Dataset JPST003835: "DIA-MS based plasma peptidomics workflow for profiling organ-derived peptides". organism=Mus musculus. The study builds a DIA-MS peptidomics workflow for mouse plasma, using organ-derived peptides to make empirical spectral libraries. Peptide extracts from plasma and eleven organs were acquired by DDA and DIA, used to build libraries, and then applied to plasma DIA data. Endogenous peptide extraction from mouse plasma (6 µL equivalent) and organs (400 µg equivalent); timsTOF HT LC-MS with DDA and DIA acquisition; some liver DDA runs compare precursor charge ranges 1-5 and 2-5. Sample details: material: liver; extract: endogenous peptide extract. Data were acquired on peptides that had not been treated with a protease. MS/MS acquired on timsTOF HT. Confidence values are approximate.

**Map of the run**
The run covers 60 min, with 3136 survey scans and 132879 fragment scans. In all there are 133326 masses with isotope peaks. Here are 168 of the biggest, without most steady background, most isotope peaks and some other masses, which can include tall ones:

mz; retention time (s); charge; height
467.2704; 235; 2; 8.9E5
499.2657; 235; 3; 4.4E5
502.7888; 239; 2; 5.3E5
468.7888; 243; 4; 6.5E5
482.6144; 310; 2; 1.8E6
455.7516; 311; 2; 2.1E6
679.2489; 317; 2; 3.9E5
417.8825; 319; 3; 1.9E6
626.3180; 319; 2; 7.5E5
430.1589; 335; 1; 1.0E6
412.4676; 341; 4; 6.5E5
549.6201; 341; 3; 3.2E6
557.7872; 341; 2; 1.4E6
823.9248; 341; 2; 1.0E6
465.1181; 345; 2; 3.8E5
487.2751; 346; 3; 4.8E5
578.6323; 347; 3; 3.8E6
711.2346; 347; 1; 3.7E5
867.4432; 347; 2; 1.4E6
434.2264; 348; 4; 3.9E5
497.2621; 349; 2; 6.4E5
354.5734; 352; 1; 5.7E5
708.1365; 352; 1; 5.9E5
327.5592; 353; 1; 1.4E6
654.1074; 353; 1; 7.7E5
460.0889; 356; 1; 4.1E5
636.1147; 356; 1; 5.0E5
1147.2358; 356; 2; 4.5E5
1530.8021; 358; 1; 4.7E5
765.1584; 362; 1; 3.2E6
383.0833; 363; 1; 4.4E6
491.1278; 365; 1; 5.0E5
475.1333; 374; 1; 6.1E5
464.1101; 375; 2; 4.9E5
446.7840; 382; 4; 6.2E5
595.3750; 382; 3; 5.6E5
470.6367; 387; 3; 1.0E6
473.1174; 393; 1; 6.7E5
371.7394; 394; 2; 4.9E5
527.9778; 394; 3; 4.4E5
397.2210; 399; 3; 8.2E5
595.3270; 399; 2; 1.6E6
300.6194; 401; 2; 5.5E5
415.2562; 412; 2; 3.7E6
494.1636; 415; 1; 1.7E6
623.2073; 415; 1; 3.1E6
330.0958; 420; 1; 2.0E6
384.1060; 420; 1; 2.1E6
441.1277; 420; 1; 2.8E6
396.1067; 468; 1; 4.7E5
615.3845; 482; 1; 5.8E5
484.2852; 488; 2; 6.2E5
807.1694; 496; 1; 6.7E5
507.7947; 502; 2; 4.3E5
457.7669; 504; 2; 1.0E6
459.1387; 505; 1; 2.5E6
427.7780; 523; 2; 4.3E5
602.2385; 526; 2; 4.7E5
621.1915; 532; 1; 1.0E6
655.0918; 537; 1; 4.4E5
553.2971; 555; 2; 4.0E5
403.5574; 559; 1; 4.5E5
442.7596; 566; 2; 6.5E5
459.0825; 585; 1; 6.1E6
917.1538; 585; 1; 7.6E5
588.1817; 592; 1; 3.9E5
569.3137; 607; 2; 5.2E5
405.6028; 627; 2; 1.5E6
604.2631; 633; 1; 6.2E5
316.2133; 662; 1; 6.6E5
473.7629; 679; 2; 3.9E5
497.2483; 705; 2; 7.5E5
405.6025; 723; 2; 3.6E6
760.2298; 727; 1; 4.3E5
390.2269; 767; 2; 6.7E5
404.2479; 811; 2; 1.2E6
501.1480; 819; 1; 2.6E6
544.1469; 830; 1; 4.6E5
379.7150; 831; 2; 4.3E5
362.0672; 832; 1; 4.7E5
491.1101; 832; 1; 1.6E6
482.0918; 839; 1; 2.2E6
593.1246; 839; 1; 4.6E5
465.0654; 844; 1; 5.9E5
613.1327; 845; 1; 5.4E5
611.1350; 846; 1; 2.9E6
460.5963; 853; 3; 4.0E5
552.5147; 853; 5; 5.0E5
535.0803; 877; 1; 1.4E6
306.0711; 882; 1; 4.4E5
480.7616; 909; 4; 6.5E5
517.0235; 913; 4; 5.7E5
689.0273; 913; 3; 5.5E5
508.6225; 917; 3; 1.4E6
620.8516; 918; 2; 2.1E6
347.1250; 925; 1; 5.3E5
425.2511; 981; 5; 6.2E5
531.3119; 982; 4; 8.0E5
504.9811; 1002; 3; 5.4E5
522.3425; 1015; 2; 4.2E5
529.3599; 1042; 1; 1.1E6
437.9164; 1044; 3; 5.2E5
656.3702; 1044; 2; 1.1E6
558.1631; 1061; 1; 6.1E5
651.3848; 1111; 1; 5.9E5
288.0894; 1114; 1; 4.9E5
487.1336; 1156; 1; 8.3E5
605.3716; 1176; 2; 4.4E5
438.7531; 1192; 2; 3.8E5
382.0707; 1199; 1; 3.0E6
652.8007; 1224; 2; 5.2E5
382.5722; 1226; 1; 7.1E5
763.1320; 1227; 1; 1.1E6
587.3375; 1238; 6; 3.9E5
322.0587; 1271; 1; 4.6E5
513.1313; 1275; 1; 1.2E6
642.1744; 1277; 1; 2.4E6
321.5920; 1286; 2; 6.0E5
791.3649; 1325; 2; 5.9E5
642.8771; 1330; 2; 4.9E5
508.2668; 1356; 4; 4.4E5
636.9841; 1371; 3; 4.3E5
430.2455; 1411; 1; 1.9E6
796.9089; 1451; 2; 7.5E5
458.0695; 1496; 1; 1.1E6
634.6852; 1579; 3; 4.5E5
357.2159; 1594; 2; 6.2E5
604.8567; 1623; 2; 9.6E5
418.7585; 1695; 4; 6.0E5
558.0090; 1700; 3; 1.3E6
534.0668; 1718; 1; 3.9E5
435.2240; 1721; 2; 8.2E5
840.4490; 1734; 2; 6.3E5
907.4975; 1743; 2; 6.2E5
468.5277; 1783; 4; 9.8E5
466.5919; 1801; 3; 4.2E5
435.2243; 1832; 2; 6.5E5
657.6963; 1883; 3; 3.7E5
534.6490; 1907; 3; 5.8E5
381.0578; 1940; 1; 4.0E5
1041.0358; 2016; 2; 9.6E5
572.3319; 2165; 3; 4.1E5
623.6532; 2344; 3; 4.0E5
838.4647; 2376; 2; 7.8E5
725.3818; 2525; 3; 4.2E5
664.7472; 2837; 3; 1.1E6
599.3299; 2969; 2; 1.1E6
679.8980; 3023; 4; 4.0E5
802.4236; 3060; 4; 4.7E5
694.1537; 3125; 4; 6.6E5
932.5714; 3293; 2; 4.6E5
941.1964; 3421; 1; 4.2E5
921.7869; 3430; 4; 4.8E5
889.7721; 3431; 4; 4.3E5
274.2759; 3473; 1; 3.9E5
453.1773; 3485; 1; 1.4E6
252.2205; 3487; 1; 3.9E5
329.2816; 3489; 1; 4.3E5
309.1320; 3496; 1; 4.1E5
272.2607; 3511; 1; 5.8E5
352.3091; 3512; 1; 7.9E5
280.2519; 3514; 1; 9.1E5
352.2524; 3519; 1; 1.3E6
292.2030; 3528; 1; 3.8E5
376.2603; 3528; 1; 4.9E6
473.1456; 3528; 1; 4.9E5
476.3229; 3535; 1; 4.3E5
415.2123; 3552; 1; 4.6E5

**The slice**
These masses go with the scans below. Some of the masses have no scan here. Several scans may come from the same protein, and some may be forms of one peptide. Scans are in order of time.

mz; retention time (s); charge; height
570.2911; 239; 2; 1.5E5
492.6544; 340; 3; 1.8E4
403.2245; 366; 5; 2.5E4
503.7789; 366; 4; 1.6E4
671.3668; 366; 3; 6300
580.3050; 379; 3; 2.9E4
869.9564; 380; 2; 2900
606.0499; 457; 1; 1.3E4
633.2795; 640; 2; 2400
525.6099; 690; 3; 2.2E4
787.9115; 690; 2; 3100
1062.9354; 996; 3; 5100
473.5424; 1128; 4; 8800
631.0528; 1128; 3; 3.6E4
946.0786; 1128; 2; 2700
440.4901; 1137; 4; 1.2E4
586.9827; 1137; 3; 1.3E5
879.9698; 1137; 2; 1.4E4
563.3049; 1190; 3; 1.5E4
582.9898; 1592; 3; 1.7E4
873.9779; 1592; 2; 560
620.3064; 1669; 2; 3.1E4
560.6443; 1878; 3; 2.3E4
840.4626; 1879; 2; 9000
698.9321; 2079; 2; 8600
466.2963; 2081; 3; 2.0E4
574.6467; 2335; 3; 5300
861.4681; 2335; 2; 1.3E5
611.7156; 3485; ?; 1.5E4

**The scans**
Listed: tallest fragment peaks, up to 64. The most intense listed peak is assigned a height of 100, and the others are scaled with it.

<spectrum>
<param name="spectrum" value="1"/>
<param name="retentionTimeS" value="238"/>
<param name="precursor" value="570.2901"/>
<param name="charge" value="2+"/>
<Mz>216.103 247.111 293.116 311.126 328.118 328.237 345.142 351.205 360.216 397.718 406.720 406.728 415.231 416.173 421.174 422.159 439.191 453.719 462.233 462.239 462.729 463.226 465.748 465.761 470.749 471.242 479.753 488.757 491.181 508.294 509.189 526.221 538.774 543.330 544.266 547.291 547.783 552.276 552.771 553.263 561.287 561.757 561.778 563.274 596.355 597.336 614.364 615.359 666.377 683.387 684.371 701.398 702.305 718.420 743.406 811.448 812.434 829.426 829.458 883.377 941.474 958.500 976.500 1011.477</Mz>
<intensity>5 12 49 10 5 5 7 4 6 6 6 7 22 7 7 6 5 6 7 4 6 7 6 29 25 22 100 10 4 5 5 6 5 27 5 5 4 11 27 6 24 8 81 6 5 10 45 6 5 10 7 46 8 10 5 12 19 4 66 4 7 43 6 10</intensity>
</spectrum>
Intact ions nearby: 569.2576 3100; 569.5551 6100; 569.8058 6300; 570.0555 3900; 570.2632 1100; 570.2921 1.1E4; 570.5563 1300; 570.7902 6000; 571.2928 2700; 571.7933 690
Putative peptide: KKASQASQEY
Posterior probability: 99%
Source protein: Histone H2AX (H2ax, P27661)
Ion assignments:
311.13  y2
439.19  y3
526.22  y4
883.38  y8
1011.48  y9
328.24  b3
543.33  b5
614.36  b6
701.40  b7
351.21  b7^2
829.46  b8
415.23  b8^2
958.50  b9
479.75  b9^2
293.12  y2-H2O
421.17  y3-H2O
422.16  y3-NH3
509.19  y4-NH3
596.36  b6-H2O
597.34  b6-NH3
683.39  b7-H2O
684.37  b7-NH3
811.45  b8-H2O
812.43  b8-NH3
406.72  b8-NH3^2
941.47  b9-NH3
470.75  b9-H2O^2
471.24  b9-NH3^2
561.29  parent-H2O^2
561.78  parent-NH3^2
345.14  internal SQE

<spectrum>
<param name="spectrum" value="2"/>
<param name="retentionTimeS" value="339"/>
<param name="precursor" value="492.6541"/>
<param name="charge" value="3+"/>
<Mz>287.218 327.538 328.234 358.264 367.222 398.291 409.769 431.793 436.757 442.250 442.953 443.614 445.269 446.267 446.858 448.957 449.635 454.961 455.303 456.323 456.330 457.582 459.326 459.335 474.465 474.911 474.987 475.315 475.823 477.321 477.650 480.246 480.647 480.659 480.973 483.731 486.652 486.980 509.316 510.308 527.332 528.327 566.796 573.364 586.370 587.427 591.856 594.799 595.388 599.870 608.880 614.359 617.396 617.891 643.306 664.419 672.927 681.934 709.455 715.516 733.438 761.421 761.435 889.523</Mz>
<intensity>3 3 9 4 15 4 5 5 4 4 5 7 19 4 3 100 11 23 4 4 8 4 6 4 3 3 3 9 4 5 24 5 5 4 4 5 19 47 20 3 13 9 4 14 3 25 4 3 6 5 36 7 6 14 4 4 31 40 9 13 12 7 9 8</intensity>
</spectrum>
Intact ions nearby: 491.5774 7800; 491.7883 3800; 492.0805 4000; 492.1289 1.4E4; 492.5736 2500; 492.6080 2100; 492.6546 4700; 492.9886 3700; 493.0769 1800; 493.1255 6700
Putative peptide: RIKESFKKKAKL
Posterior probability: 99%
Source protein: Peroxisomal trans-2-enoyl-CoA reductase (Pecr, Q99MZ7)
Ion assignments:
459.33  y4
587.43  y5
715.52  y6
358.26  y6^2
431.79  y7^2
475.32  y8^2
398.29  b3
527.33  b4
614.36  b5
761.44  b6
889.52  b7
445.27  b7^2
509.32  b8^2
573.36  b9^2
608.88  b10^2
672.93  b11^2
510.31  b4-NH3
436.76  b7-NH3^2
599.87  b10-H2O^2
664.42  b11-NH3^2
586.37  a5
733.44  a6
486.65  parent-H2O^3
486.98  parent-NH3^3
328.23  internal KKA
456.33  internal KKKA

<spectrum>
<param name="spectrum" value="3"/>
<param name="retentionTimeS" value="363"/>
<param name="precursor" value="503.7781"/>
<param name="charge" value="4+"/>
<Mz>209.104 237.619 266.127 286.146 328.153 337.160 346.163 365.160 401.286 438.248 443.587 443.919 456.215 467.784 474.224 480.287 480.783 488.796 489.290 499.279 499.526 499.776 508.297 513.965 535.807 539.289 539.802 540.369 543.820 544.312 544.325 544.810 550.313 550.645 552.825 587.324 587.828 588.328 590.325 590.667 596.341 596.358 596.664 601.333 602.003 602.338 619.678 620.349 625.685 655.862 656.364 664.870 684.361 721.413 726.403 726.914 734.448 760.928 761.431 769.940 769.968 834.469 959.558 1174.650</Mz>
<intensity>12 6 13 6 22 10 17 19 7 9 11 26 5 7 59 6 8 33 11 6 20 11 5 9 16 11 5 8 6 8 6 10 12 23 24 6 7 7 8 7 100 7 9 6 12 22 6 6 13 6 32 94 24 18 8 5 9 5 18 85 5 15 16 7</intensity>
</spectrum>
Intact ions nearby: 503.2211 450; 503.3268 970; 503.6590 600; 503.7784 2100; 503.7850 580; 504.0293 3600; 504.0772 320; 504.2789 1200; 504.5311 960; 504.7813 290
Putative peptide: HAHQPLHSQPQGHRLLR
Posterior probability: 99%
Source protein: Pleckstrin homology-like domain family A member 1 (Phlda1, Q62392)
Ion assignments:
401.29  y3
488.80  y8^2
552.83  y9^2
596.34  y10^2
664.87  y11^2
443.59  y11^3
721.41  y12^2
769.94  y13^2
602.00  y15^3
625.69  y16^3
209.10  b2
346.16  b3
474.22  b4
237.62  b4^2
684.36  b6
540.37  y4-NH3
734.45  y6-NH3
959.56  y8-NH3
480.29  y8-NH3^2
544.31  y9-NH3^2
1174.65  y10-NH3
587.83  y10-NH3^2
655.86  y11-H2O^2
656.36  y11-NH3^2
760.93  y13-H2O^2
761.43  y13-NH3^2
328.15  b3-H2O
456.22  b4-H2O
499.28  parent-H2O^4
499.53  parent-NH3^4
266.13  internal HQ
499.78  parent-NH3^4+i
544.81  y9-NH3^2+i
588.33  y10-NH3^2+i
602.34  y15^3+i

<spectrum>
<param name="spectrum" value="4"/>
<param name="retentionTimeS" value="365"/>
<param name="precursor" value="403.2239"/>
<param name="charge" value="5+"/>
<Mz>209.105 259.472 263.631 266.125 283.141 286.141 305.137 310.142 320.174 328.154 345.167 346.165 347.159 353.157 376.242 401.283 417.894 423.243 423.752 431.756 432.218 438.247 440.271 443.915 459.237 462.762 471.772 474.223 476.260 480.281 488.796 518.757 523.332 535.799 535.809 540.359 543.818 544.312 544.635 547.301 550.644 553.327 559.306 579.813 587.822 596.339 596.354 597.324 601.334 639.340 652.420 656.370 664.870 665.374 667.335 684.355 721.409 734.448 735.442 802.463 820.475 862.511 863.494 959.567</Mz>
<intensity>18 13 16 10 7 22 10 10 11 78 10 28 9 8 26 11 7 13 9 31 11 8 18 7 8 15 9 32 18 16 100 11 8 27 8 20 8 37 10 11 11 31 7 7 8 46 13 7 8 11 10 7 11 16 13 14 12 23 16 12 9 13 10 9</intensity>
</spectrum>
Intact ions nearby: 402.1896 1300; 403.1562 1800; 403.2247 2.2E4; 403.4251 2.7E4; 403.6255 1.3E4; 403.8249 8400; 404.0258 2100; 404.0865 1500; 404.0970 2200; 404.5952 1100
Same neutral mass as scan 3, at another charge and at about the same time. Shared peaks include scan 3's b3, b4, b6, y3, y8^2, y10^2, y11^2 and y12^2.
Putative peptide: HAHQPLHSQPQGHRLLR
Posterior probability: 99%
Source protein: Pleckstrin homology-like domain family A member 1 (Phlda1, Q62392)
Ion assignments:
401.28  y3
376.24  y6^2
440.27  y7^2
488.80  y8^2
596.34  y10^2
664.87  y11^2
721.41  y12^2
209.11  b2
346.17  b3
474.22  b4
286.14  b5^2
684.36  b6
518.76  b9^2
540.36  y4-NH3
734.45  y6-NH3
862.51  y7-NH3
431.76  y7-NH3^2
959.57  y8-NH3
480.28  y8-NH3^2
544.31  y9-NH3^2
587.82  y10-NH3^2
328.15  b3-H2O
667.34  b6-NH3
266.13  internal HQ
283.14  internal PQG
353.16  internal HSQ
476.26  internal HQPL
665.37  y11^2+i

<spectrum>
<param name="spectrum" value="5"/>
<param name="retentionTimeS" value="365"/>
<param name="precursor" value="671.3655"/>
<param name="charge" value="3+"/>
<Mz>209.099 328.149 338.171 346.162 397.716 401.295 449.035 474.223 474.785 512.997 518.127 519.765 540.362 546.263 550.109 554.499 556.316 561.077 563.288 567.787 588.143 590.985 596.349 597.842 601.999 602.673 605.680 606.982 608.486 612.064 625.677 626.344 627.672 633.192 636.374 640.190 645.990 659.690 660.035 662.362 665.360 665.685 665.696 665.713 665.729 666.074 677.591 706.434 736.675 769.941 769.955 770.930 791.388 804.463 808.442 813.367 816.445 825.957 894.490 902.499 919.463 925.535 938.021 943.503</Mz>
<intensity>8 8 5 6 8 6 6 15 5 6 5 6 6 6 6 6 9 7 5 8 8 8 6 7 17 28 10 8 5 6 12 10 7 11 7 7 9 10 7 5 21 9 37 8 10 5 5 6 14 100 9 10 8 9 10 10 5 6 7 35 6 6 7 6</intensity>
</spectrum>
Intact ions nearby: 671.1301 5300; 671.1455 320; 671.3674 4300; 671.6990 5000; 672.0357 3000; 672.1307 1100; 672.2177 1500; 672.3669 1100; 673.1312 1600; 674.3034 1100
The same neutral mass as scan 4, at another charge and at about the same time. Shared peaks include that scan's b2, b3, b4 and y10^2.
Putative peptide: HAHQPLHSQPQGHRLLR
Posterior probability: 90%
Source protein: Pleckstrin homology-like domain family A member 1 (Phlda1, Q62392)
Ion assignments:
401.30  y3
596.35  y10^2
769.94  y13^2
556.32  y14^3
902.50  y15^2
602.00  y15^3
938.02  y16^2
209.10  b2
346.16  b3
474.22  b4
540.36  y4-NH3
328.15  b3-H2O
665.36  parent-H2O^3
665.69  parent-NH3^3
665.70  parent-H2O^3+i

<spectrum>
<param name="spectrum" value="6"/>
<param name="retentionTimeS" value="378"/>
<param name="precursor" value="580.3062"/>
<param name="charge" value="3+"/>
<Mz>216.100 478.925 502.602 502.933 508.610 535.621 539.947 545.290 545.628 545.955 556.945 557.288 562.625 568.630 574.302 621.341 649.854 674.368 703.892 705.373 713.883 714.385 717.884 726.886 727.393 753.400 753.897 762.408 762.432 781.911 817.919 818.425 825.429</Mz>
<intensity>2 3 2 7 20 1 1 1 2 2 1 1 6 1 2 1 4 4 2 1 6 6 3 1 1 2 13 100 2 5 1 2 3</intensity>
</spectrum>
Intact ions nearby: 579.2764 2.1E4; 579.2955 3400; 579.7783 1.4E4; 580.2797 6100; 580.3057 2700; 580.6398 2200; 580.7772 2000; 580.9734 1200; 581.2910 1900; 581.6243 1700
Putative peptide: SQPQGHRLLRSTSNSA
Posterior probability: 90%
Source protein: Pleckstrin homology-like domain family A member 1 (Phlda1, Q62392)
Ion assignments:
621.34  y11^2
649.85  y12^2
713.88  y13^2
762.41  y14^2
508.61  y14^3
216.10  b2
781.91  b14^2
825.43  b15^2
705.37  y13-NH3^2
753.40  y14-H2O^2
753.90  y14-NH3^2
817.92  y15-NH3^2
574.30  parent-H2O^3
714.39  y13^2+i
818.43  y15-NH3^2+i

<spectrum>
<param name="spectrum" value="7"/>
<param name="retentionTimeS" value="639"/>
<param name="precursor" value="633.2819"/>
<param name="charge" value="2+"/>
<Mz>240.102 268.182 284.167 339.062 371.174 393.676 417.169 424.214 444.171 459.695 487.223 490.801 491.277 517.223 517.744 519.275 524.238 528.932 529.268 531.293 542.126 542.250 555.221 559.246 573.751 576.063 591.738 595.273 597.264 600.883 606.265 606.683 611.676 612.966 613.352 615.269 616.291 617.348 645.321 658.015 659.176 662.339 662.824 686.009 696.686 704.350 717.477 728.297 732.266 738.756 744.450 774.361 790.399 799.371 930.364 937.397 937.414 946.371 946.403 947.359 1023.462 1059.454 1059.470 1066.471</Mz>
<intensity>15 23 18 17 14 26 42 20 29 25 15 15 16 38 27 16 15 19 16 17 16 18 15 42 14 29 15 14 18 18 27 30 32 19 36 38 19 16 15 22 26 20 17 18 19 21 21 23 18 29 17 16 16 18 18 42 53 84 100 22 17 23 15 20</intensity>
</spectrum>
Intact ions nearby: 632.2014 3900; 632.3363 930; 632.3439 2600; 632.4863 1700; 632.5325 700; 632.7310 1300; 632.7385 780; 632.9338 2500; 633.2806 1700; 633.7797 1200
Putative peptide: (+42.01)-ASGADSKGDDLST
Posterior probability: 90%
Source protein: Transitional endoplasmic reticulum ATPase (Vcp, Q01853)
Ion assignments:
937.41  y9
444.17  b5
946.37  b10
1059.45  b11
573.75  b12^2
524.24  y11-H2O^2

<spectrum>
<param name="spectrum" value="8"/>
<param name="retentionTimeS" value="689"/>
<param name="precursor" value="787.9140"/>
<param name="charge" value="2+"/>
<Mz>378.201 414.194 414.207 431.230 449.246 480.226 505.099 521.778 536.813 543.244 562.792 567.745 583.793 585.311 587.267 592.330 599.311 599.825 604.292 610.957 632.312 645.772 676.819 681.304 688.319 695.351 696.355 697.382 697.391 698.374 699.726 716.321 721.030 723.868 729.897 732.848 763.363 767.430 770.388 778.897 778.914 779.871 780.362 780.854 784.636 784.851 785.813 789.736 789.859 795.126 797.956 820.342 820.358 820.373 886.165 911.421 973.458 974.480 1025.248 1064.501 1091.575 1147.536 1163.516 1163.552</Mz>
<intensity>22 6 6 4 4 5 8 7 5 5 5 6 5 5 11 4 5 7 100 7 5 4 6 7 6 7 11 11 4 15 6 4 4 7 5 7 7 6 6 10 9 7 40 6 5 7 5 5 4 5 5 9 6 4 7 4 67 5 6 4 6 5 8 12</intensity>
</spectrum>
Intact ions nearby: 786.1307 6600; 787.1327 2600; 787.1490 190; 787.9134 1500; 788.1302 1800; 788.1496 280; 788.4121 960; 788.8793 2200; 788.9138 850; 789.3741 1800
Putative peptide: KGHYAERVGAGAPVY
Posterior probability: 90%
Source protein: Histone H2AX (H2ax, P27661)
Ion assignments:
378.20  y3
449.25  y4
695.35  y13^2
723.87  y14^2
599.31  b12^2
697.38  b14^2
431.23  y4-H2O
778.90  parent-H2O^2

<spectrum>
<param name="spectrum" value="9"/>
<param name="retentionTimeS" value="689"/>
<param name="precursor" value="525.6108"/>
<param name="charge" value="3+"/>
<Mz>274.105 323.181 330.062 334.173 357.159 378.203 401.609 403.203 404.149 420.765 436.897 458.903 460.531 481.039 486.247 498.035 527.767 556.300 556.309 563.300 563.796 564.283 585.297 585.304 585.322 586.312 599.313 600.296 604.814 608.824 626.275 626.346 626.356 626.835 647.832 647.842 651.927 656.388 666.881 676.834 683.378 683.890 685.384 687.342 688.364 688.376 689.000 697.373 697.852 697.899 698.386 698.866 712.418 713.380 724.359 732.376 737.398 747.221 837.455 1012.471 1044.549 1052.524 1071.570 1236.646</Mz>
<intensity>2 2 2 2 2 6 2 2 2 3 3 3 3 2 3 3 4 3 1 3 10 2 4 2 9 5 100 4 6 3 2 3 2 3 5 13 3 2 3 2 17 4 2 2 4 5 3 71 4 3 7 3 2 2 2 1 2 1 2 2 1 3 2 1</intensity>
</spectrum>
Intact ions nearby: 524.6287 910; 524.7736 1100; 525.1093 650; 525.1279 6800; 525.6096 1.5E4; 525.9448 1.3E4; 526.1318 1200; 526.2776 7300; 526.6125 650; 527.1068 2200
The same neutral mass as scan 8, at another charge and at about the same time. Recurring here: that scan's b12^2, b14^2 and y3.
Putative peptide: KGHYAERVGAGAPVY
Posterior probability: 90%
Source protein: Histone H2AX (H2ax, P27661)
Ion assignments:
378.20  y3
323.18  b3
486.25  b4
563.80  b11^2
599.31  b12^2
647.83  b13^2
697.37  b14^2
1071.57  y11-H2O
1052.52  b10-NH3
688.36  b14-H2O^2

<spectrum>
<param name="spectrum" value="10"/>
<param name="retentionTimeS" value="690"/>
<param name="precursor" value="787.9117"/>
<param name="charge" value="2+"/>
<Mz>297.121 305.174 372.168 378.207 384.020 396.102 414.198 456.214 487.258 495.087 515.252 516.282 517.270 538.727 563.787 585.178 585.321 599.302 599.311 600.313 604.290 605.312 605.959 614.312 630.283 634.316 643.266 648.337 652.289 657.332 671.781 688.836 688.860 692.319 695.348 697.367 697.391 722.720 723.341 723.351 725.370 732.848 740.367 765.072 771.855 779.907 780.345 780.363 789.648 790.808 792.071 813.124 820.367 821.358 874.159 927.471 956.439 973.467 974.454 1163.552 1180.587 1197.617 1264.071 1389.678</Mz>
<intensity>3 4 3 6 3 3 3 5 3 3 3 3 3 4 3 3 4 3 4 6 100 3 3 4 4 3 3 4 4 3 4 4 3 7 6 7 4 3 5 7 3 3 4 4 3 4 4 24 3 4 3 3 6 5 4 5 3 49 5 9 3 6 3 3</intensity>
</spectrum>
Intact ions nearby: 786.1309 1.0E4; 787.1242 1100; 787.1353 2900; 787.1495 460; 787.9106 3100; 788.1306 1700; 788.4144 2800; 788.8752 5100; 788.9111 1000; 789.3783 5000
Same neutral mass as scan 9, at another charge and at about the same time. The peaks in common include scan 9's b11^2, b12^2, b14^2 and y3.
Putative peptide: KGHYAERVGAGAPVY
Posterior probability: 90%
Source protein: Histone H2AX (H2ax, P27661)
Ion assignments:
378.21  y3
634.32  y7
1389.68  y13
695.35  y13^2
563.79  b11^2
1197.62  b12
599.31  b12^2
697.37  b14^2
305.17  b3-H2O
1180.59  b12-NH3
688.86  b14-NH3^2

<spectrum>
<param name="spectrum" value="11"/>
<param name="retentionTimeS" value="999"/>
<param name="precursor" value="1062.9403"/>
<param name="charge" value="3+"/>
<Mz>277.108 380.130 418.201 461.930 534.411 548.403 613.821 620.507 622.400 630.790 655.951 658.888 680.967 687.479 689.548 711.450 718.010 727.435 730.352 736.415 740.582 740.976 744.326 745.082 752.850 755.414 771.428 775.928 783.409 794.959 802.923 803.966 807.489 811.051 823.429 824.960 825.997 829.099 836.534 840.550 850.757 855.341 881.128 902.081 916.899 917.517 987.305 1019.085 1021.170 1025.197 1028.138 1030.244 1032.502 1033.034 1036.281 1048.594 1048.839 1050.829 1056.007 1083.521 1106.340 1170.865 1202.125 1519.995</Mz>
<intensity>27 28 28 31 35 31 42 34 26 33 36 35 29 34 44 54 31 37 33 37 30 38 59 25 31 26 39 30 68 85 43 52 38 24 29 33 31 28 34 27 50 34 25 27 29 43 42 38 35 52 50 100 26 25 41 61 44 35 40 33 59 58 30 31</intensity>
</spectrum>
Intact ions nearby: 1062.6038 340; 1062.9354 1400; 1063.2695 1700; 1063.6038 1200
Putative peptide: no confident match

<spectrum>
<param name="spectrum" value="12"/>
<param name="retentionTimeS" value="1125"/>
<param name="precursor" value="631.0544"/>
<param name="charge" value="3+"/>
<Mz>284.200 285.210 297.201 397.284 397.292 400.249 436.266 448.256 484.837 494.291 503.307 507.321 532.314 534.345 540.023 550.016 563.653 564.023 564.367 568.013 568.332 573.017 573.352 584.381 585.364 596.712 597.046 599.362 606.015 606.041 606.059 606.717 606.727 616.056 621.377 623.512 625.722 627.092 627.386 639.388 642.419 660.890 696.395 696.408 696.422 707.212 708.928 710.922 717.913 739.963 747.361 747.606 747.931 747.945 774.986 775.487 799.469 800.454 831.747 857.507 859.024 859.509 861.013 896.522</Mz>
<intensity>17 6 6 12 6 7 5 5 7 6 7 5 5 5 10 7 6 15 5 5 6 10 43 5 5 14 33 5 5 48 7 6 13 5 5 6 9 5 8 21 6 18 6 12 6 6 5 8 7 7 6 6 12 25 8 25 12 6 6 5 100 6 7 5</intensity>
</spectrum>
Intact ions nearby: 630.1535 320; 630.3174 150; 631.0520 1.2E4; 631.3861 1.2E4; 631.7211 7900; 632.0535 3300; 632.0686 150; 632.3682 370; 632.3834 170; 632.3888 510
Putative peptide: AVLLPKKSSATVGPKAPAVG
Posterior probability: 90%
Source protein: Histone H2AX (H2ax, P27661)
Ion assignments:
639.39  y7
696.41  y8
896.52  y10
747.93  y16^2
861.01  y18^2
284.20  b3
397.28  b4
774.99  b16^2
859.02  b18^2

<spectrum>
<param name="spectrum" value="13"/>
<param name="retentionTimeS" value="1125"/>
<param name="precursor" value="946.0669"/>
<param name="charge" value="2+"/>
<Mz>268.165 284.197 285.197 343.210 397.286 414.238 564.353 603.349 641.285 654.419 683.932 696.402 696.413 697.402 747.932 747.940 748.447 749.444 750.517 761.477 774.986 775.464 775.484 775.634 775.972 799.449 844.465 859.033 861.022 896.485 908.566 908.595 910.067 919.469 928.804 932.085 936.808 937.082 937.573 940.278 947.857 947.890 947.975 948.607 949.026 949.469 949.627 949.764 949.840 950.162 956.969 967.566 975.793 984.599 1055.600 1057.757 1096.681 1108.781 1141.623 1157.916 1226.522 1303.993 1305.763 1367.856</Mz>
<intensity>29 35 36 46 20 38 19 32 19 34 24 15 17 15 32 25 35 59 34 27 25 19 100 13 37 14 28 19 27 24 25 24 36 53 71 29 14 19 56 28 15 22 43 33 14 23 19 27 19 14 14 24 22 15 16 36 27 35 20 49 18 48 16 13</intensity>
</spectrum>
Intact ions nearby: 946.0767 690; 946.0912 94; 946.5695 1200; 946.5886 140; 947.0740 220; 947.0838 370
The same neutral mass as scan 12, in a different charge state and at about the same time. Shared peaks include that scan's b3, b4, b16^2, b18^2, y8, y16^2 and y18^2.
Putative peptide: AVLLPKKSSATVGPKAPAVG
Posterior probability: 90%
Source protein: Histone H2AX (H2ax, P27661)
Ion assignments:
414.24  y5
696.40  y8
967.57  y11
1141.62  y13
747.93  y16^2
861.02  y18^2
284.20  b3
397.29  b4
750.52  b7
1096.68  b11
774.99  b16^2
859.03  b18^2
908.57  b19^2
937.08  parent-H2O^2
937.57  parent-NH3^2
268.17  internal PAV
564.35  internal PKAPAV

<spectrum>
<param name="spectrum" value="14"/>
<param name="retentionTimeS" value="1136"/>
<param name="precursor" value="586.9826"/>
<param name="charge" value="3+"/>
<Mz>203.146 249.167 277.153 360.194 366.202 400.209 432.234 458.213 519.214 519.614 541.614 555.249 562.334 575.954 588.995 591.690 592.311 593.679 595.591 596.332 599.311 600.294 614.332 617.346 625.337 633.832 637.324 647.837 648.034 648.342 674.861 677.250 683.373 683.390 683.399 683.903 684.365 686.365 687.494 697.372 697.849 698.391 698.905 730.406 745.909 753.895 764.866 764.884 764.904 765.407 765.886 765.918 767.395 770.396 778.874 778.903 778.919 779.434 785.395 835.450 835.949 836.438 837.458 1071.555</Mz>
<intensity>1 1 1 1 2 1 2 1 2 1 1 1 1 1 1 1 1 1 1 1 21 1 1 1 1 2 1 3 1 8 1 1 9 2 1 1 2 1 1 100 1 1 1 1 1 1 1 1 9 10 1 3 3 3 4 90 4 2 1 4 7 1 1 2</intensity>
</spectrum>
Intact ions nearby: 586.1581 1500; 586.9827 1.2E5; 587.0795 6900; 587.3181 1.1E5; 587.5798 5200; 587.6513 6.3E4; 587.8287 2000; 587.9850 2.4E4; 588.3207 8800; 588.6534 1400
Against scan 9, this peptide measures about 184.12 Da heavier. Recurring here: scan 9's b12^2, b13^2 and b14^2.
Putative peptide: KGHYAERVGAGAPVYLA
Posterior probability: 90%
Source protein: Histone H2AX (H2ax, P27661)
Ion assignments:
366.20  y3
599.31  b12^2
647.84  b13^2
697.37  b14^2
778.90  b15^2
835.45  b16^2
770.40  b15-NH3^2
277.15  internal YL
360.19  internal PVY
835.95  b16^2+i

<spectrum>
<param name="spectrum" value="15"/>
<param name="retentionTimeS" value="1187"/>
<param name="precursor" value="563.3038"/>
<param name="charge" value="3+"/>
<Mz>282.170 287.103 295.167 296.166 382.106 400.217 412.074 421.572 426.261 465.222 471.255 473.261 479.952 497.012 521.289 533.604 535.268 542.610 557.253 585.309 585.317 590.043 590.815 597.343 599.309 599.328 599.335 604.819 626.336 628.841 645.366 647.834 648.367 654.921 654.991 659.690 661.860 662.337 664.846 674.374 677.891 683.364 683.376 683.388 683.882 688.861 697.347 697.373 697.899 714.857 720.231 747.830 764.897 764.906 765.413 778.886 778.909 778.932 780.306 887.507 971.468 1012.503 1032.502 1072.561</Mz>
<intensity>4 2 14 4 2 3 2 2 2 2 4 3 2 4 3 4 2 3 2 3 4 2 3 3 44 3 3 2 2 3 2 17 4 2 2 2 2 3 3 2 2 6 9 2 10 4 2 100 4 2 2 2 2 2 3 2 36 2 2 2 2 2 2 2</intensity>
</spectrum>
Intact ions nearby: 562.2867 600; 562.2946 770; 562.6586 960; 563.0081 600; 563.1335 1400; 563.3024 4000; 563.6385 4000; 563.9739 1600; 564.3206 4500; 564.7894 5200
Compared with scan 14, the neutral mass is about 71.04 Da lighter. Shared peaks include that scan's b12^2, b13^2, b14^2 and b15^2. Shifted by that mass: scan 14's y3 to 295.17 (y2 here).
Putative peptide: KGHYAERVGAGAPVYL
Posterior probability: 90%
Source protein: Histone H2AX (H2ax, P27661)
Ion assignments:
295.17  y2
683.36  y13^2
471.26  b8^2
599.31  b12^2
647.83  b13^2
697.37  b14^2
778.91  b15^2
688.86  b14-NH3^2

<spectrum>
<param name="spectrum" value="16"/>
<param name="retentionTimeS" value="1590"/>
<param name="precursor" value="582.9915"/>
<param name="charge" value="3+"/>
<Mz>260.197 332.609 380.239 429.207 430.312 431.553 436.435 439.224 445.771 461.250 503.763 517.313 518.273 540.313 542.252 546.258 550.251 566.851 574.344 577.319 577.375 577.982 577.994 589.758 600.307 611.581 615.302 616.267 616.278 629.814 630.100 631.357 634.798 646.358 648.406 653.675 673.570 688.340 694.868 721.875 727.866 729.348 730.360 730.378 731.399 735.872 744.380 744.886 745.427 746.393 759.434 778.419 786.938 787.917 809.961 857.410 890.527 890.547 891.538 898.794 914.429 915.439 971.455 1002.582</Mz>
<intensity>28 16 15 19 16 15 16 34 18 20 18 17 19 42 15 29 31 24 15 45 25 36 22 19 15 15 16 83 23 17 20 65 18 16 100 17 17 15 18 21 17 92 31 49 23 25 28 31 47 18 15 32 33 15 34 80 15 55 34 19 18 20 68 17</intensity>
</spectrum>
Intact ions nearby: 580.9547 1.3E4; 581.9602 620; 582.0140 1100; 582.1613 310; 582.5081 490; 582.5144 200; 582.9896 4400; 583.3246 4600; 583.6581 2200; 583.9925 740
Putative peptide: (+42.01)-SQSRDLQGGKAFGLLK
Posterior probability: 99%
Source protein: Allograft inflammatory factor 1 (Aif1, O70200)
Ion assignments:
260.20  y2
577.38  y5
648.41  y6
890.55  y9
445.77  y9^2
745.43  y14^2
616.27  b5
729.35  b6
857.41  b7
429.21  b7^2
914.43  b8
971.46  b9
744.38  b14^2
380.24  y7-NH3^2
735.87  b14-NH3^2
577.32  parent-NH3^3
744.89  b14^2+i
915.44  b8+i

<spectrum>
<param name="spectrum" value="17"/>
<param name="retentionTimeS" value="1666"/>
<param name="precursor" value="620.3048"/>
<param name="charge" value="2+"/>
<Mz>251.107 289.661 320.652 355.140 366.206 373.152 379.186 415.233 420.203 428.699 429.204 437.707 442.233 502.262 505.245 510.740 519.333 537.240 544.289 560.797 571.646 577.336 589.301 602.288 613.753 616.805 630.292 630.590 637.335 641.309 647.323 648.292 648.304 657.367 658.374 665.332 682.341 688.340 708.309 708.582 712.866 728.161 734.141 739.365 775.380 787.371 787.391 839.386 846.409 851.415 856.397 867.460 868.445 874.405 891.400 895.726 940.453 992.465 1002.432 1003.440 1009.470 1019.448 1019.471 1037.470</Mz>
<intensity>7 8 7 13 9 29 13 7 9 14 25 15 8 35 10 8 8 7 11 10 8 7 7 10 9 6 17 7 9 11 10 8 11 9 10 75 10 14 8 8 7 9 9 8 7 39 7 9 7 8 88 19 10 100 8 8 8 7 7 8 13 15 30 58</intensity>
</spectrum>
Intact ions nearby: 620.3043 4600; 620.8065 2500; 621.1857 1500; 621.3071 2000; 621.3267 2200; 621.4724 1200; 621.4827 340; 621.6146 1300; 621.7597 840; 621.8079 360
Putative peptide: (+42.01)-GSWKTGQSYLA
Posterior probability: 99%
Source protein: Peroxisomal trans-2-enoyl-CoA reductase (Pecr, Q99MZ7)
Ion assignments:
366.21  y3
739.37  y7
867.46  y8
373.15  b3
602.29  b5
787.37  b7
874.41  b8
437.71  b8^2
1037.47  b9
355.14  b3-H2O
641.31  b6-H2O
856.40  b8-H2O
428.70  b8-H2O^2
1019.45  b9-H2O
846.41  a8
1009.47  a9
415.23  internal KTGQ

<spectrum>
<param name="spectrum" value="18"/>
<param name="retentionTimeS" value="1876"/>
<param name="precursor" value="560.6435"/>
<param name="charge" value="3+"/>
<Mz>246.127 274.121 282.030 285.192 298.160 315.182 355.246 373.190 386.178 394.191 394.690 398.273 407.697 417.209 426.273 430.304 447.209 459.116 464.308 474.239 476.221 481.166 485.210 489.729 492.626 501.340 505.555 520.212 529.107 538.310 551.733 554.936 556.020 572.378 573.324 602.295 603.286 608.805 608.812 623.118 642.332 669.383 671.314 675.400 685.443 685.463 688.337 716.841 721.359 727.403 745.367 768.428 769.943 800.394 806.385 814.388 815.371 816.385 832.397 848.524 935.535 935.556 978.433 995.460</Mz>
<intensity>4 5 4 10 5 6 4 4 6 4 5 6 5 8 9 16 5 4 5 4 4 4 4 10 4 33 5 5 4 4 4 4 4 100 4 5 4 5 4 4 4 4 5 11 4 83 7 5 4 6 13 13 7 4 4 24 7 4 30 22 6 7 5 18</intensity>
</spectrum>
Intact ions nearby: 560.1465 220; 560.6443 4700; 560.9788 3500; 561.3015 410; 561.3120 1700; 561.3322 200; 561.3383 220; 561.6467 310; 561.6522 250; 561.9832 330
Putative peptide: GSWKTGQSYLAAGLLK
Posterior probability: 99%
Source protein: Peroxisomal trans-2-enoyl-CoA reductase (Pecr, Q99MZ7)
Ion assignments:
430.30  y4
501.34  y5
572.38  y6
685.46  y7
848.52  y8
935.56  y9
675.40  y13^2
768.43  y14^2
745.37  b7
373.19  b7^2
832.40  b8
995.46  b9
814.39  b8-H2O
815.37  b8-NH3
407.70  b8-H2O^2
978.43  b9-NH3
274.12  internal SW
315.18  internal WK

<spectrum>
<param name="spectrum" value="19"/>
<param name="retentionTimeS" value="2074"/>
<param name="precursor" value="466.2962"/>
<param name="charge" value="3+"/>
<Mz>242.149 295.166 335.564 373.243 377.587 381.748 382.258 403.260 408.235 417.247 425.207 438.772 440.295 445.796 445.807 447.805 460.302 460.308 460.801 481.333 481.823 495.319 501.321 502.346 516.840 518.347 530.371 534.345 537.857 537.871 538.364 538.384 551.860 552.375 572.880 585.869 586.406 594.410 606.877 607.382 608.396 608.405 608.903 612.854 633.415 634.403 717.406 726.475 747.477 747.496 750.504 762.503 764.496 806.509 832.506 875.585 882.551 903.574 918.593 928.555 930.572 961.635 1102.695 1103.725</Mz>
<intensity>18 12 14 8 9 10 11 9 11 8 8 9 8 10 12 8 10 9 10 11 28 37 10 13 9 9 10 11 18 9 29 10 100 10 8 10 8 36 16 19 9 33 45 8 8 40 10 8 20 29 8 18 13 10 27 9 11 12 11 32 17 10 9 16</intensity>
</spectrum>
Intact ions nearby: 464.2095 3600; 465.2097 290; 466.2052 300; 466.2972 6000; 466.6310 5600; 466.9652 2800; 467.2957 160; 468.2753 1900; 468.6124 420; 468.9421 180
Putative peptide: AIGVKPPRGILLY
Posterior probability: 99%
Source protein: Transitional endoplasmic reticulum ATPase (Vcp, Q01853)
Ion assignments:
295.17  y2
928.56  y8
606.88  y11^2
242.15  b3
438.77  b9^2
495.32  b10^2
1102.70  b11
551.86  b11^2
608.40  b12^2
408.24  internal PPRG
440.30  internal RGIL
634.40  internal PPRGIL
607.38  y11^2+i

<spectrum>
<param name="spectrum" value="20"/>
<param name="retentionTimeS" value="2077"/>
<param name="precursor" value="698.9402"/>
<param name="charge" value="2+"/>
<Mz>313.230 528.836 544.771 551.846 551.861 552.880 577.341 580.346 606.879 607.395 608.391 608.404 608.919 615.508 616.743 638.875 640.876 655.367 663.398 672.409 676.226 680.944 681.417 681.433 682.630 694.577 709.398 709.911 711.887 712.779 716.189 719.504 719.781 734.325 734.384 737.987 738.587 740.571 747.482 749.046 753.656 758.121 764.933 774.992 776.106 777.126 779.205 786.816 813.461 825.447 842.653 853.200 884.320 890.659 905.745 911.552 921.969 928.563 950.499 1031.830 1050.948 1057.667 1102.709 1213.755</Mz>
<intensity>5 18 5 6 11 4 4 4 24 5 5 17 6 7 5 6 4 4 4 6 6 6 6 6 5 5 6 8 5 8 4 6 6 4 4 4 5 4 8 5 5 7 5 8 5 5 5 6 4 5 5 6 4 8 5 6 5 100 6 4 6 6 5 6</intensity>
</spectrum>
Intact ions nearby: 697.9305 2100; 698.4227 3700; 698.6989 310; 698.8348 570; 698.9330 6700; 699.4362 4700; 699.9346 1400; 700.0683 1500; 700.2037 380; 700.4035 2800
The same neutral mass as scan 19, at another charge and at about the same time. The peaks in common include scan 19's b11, b11^2, b12^2, y8 and y11^2.
Putative peptide: AIGVKPPRGILLY
Posterior probability: 90%
Source protein: Transitional endoplasmic reticulum ATPase (Vcp, Q01853)
Ion assignments:
928.56  y8
528.84  y9^2
606.88  y11^2
1102.71  b11
551.86  b11^2
608.40  b12^2

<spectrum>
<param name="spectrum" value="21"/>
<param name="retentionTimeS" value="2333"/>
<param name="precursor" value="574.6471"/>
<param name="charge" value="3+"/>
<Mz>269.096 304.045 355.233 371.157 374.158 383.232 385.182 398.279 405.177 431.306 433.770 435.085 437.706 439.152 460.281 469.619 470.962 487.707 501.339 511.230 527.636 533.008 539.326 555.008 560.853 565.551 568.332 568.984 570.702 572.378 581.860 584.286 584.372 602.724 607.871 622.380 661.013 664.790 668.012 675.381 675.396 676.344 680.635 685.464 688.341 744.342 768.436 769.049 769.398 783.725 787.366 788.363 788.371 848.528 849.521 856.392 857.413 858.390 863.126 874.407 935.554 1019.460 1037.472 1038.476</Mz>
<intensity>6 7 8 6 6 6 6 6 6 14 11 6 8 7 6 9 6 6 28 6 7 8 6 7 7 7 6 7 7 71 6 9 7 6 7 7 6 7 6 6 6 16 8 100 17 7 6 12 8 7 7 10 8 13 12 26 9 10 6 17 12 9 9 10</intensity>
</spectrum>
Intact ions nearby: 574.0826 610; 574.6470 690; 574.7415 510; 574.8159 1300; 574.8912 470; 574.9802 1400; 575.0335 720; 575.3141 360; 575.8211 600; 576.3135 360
Relative to scan 18, the neutral mass is about 42.01 Da heavier. Shared peaks include scan 18's y5, y6, y7, y8, y9, y13^2 and y14^2. Shifted by that mass: that scan's b8 to 874.41, b9 to 1037.47.
Putative peptide: (+42.01)-GSWKTGQSYLAAGLLK
Posterior probability: 90%
Source protein: Peroxisomal trans-2-enoyl-CoA reductase (Pecr, Q99MZ7)
Ion assignments:
501.34  y5
572.38  y6
685.46  y7
848.53  y8
935.55  y9
675.40  y13^2
768.44  y14^2
874.41  b8
437.71  b8^2
1037.47  b9
584.29  b5-H2O
385.18  b7-H2O^2
856.39  b8-H2O
1019.46  b9-H2O
355.23  internal AGLL
1038.48  b9+i

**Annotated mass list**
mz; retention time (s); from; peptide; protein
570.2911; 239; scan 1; KKASQASQEY; H2ax
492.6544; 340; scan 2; RIKESFKKKAKL; Pecr
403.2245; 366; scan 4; HAHQPLHSQPQGHRLLR; Phlda1
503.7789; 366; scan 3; HAHQPLHSQPQGHRLLR; Phlda1
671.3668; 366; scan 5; HAHQPLHSQPQGHRLLR; Phlda1
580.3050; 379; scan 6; SQPQGHRLLRSTSNSA; Phlda1
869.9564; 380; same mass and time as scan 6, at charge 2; SQPQGHRLLRSTSNSA; Phlda1
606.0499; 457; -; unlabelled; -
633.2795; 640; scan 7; (+42.01)-ASGADSKGDDLST; Vcp
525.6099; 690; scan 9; KGHYAERVGAGAPVY; H2ax
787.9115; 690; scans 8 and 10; KGHYAERVGAGAPVY; H2ax
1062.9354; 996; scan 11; unlabelled; -
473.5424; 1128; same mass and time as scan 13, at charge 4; AVLLPKKSSATVGPKAPAVG; H2ax
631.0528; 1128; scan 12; AVLLPKKSSATVGPKAPAVG; H2ax
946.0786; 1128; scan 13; AVLLPKKSSATVGPKAPAVG; H2ax
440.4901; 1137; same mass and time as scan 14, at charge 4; KGHYAERVGAGAPVYLA; H2ax
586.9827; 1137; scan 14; KGHYAERVGAGAPVYLA; H2ax
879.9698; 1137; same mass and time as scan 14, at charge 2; KGHYAERVGAGAPVYLA; H2ax
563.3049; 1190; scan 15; KGHYAERVGAGAPVYL; H2ax
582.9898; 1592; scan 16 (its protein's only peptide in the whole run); (+42.01)-SQSRDLQGGKAFGLLK; Aif1 (rests on one peptide)
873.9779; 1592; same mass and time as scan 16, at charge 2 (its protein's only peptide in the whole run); (+42.01)-SQSRDLQGGKAFGLLK; Aif1 (rests on one peptide)
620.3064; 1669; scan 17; (+42.01)-GSWKTGQSYLA; Pecr
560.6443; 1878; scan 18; GSWKTGQSYLAAGLLK; Pecr
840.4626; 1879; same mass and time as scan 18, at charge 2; GSWKTGQSYLAAGLLK; Pecr
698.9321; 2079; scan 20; AIGVKPPRGILLY; Vcp
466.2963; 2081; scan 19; AIGVKPPRGILLY; Vcp
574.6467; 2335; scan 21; (+42.01)-GSWKTGQSYLAAGLLK; Pecr
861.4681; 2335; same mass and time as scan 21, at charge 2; (+42.01)-GSWKTGQSYLAAGLLK; Pecr
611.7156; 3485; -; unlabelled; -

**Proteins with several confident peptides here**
- Scans 1, 8, 9, 10, 12, 13, 14 and 15: 5 peptides of Histone H2AX (H2ax, P27661). These scans cover residues 37-53 and 114-143 of its 143 residues.
- Scans 2, 17, 18 and 21: 3 peptides of Peroxisomal trans-2-enoyl-CoA reductase (Pecr, Q99MZ7). These scans cover residues 2-17 and 292-303 of its 303 residues.
- Scans 3, 4, 5 and 6: 2 peptides of Pleckstrin homology-like domain family A member 1 (Phlda1, Q62392). These scans cover residues 383-405 of its 405 residues.
- Scans 7, 19 and 20: 2 peptides of Transitional endoplasmic reticulum ATPase (Vcp, Q01853). These scans cover residues 2-14 and 232-244 of its 806 residues.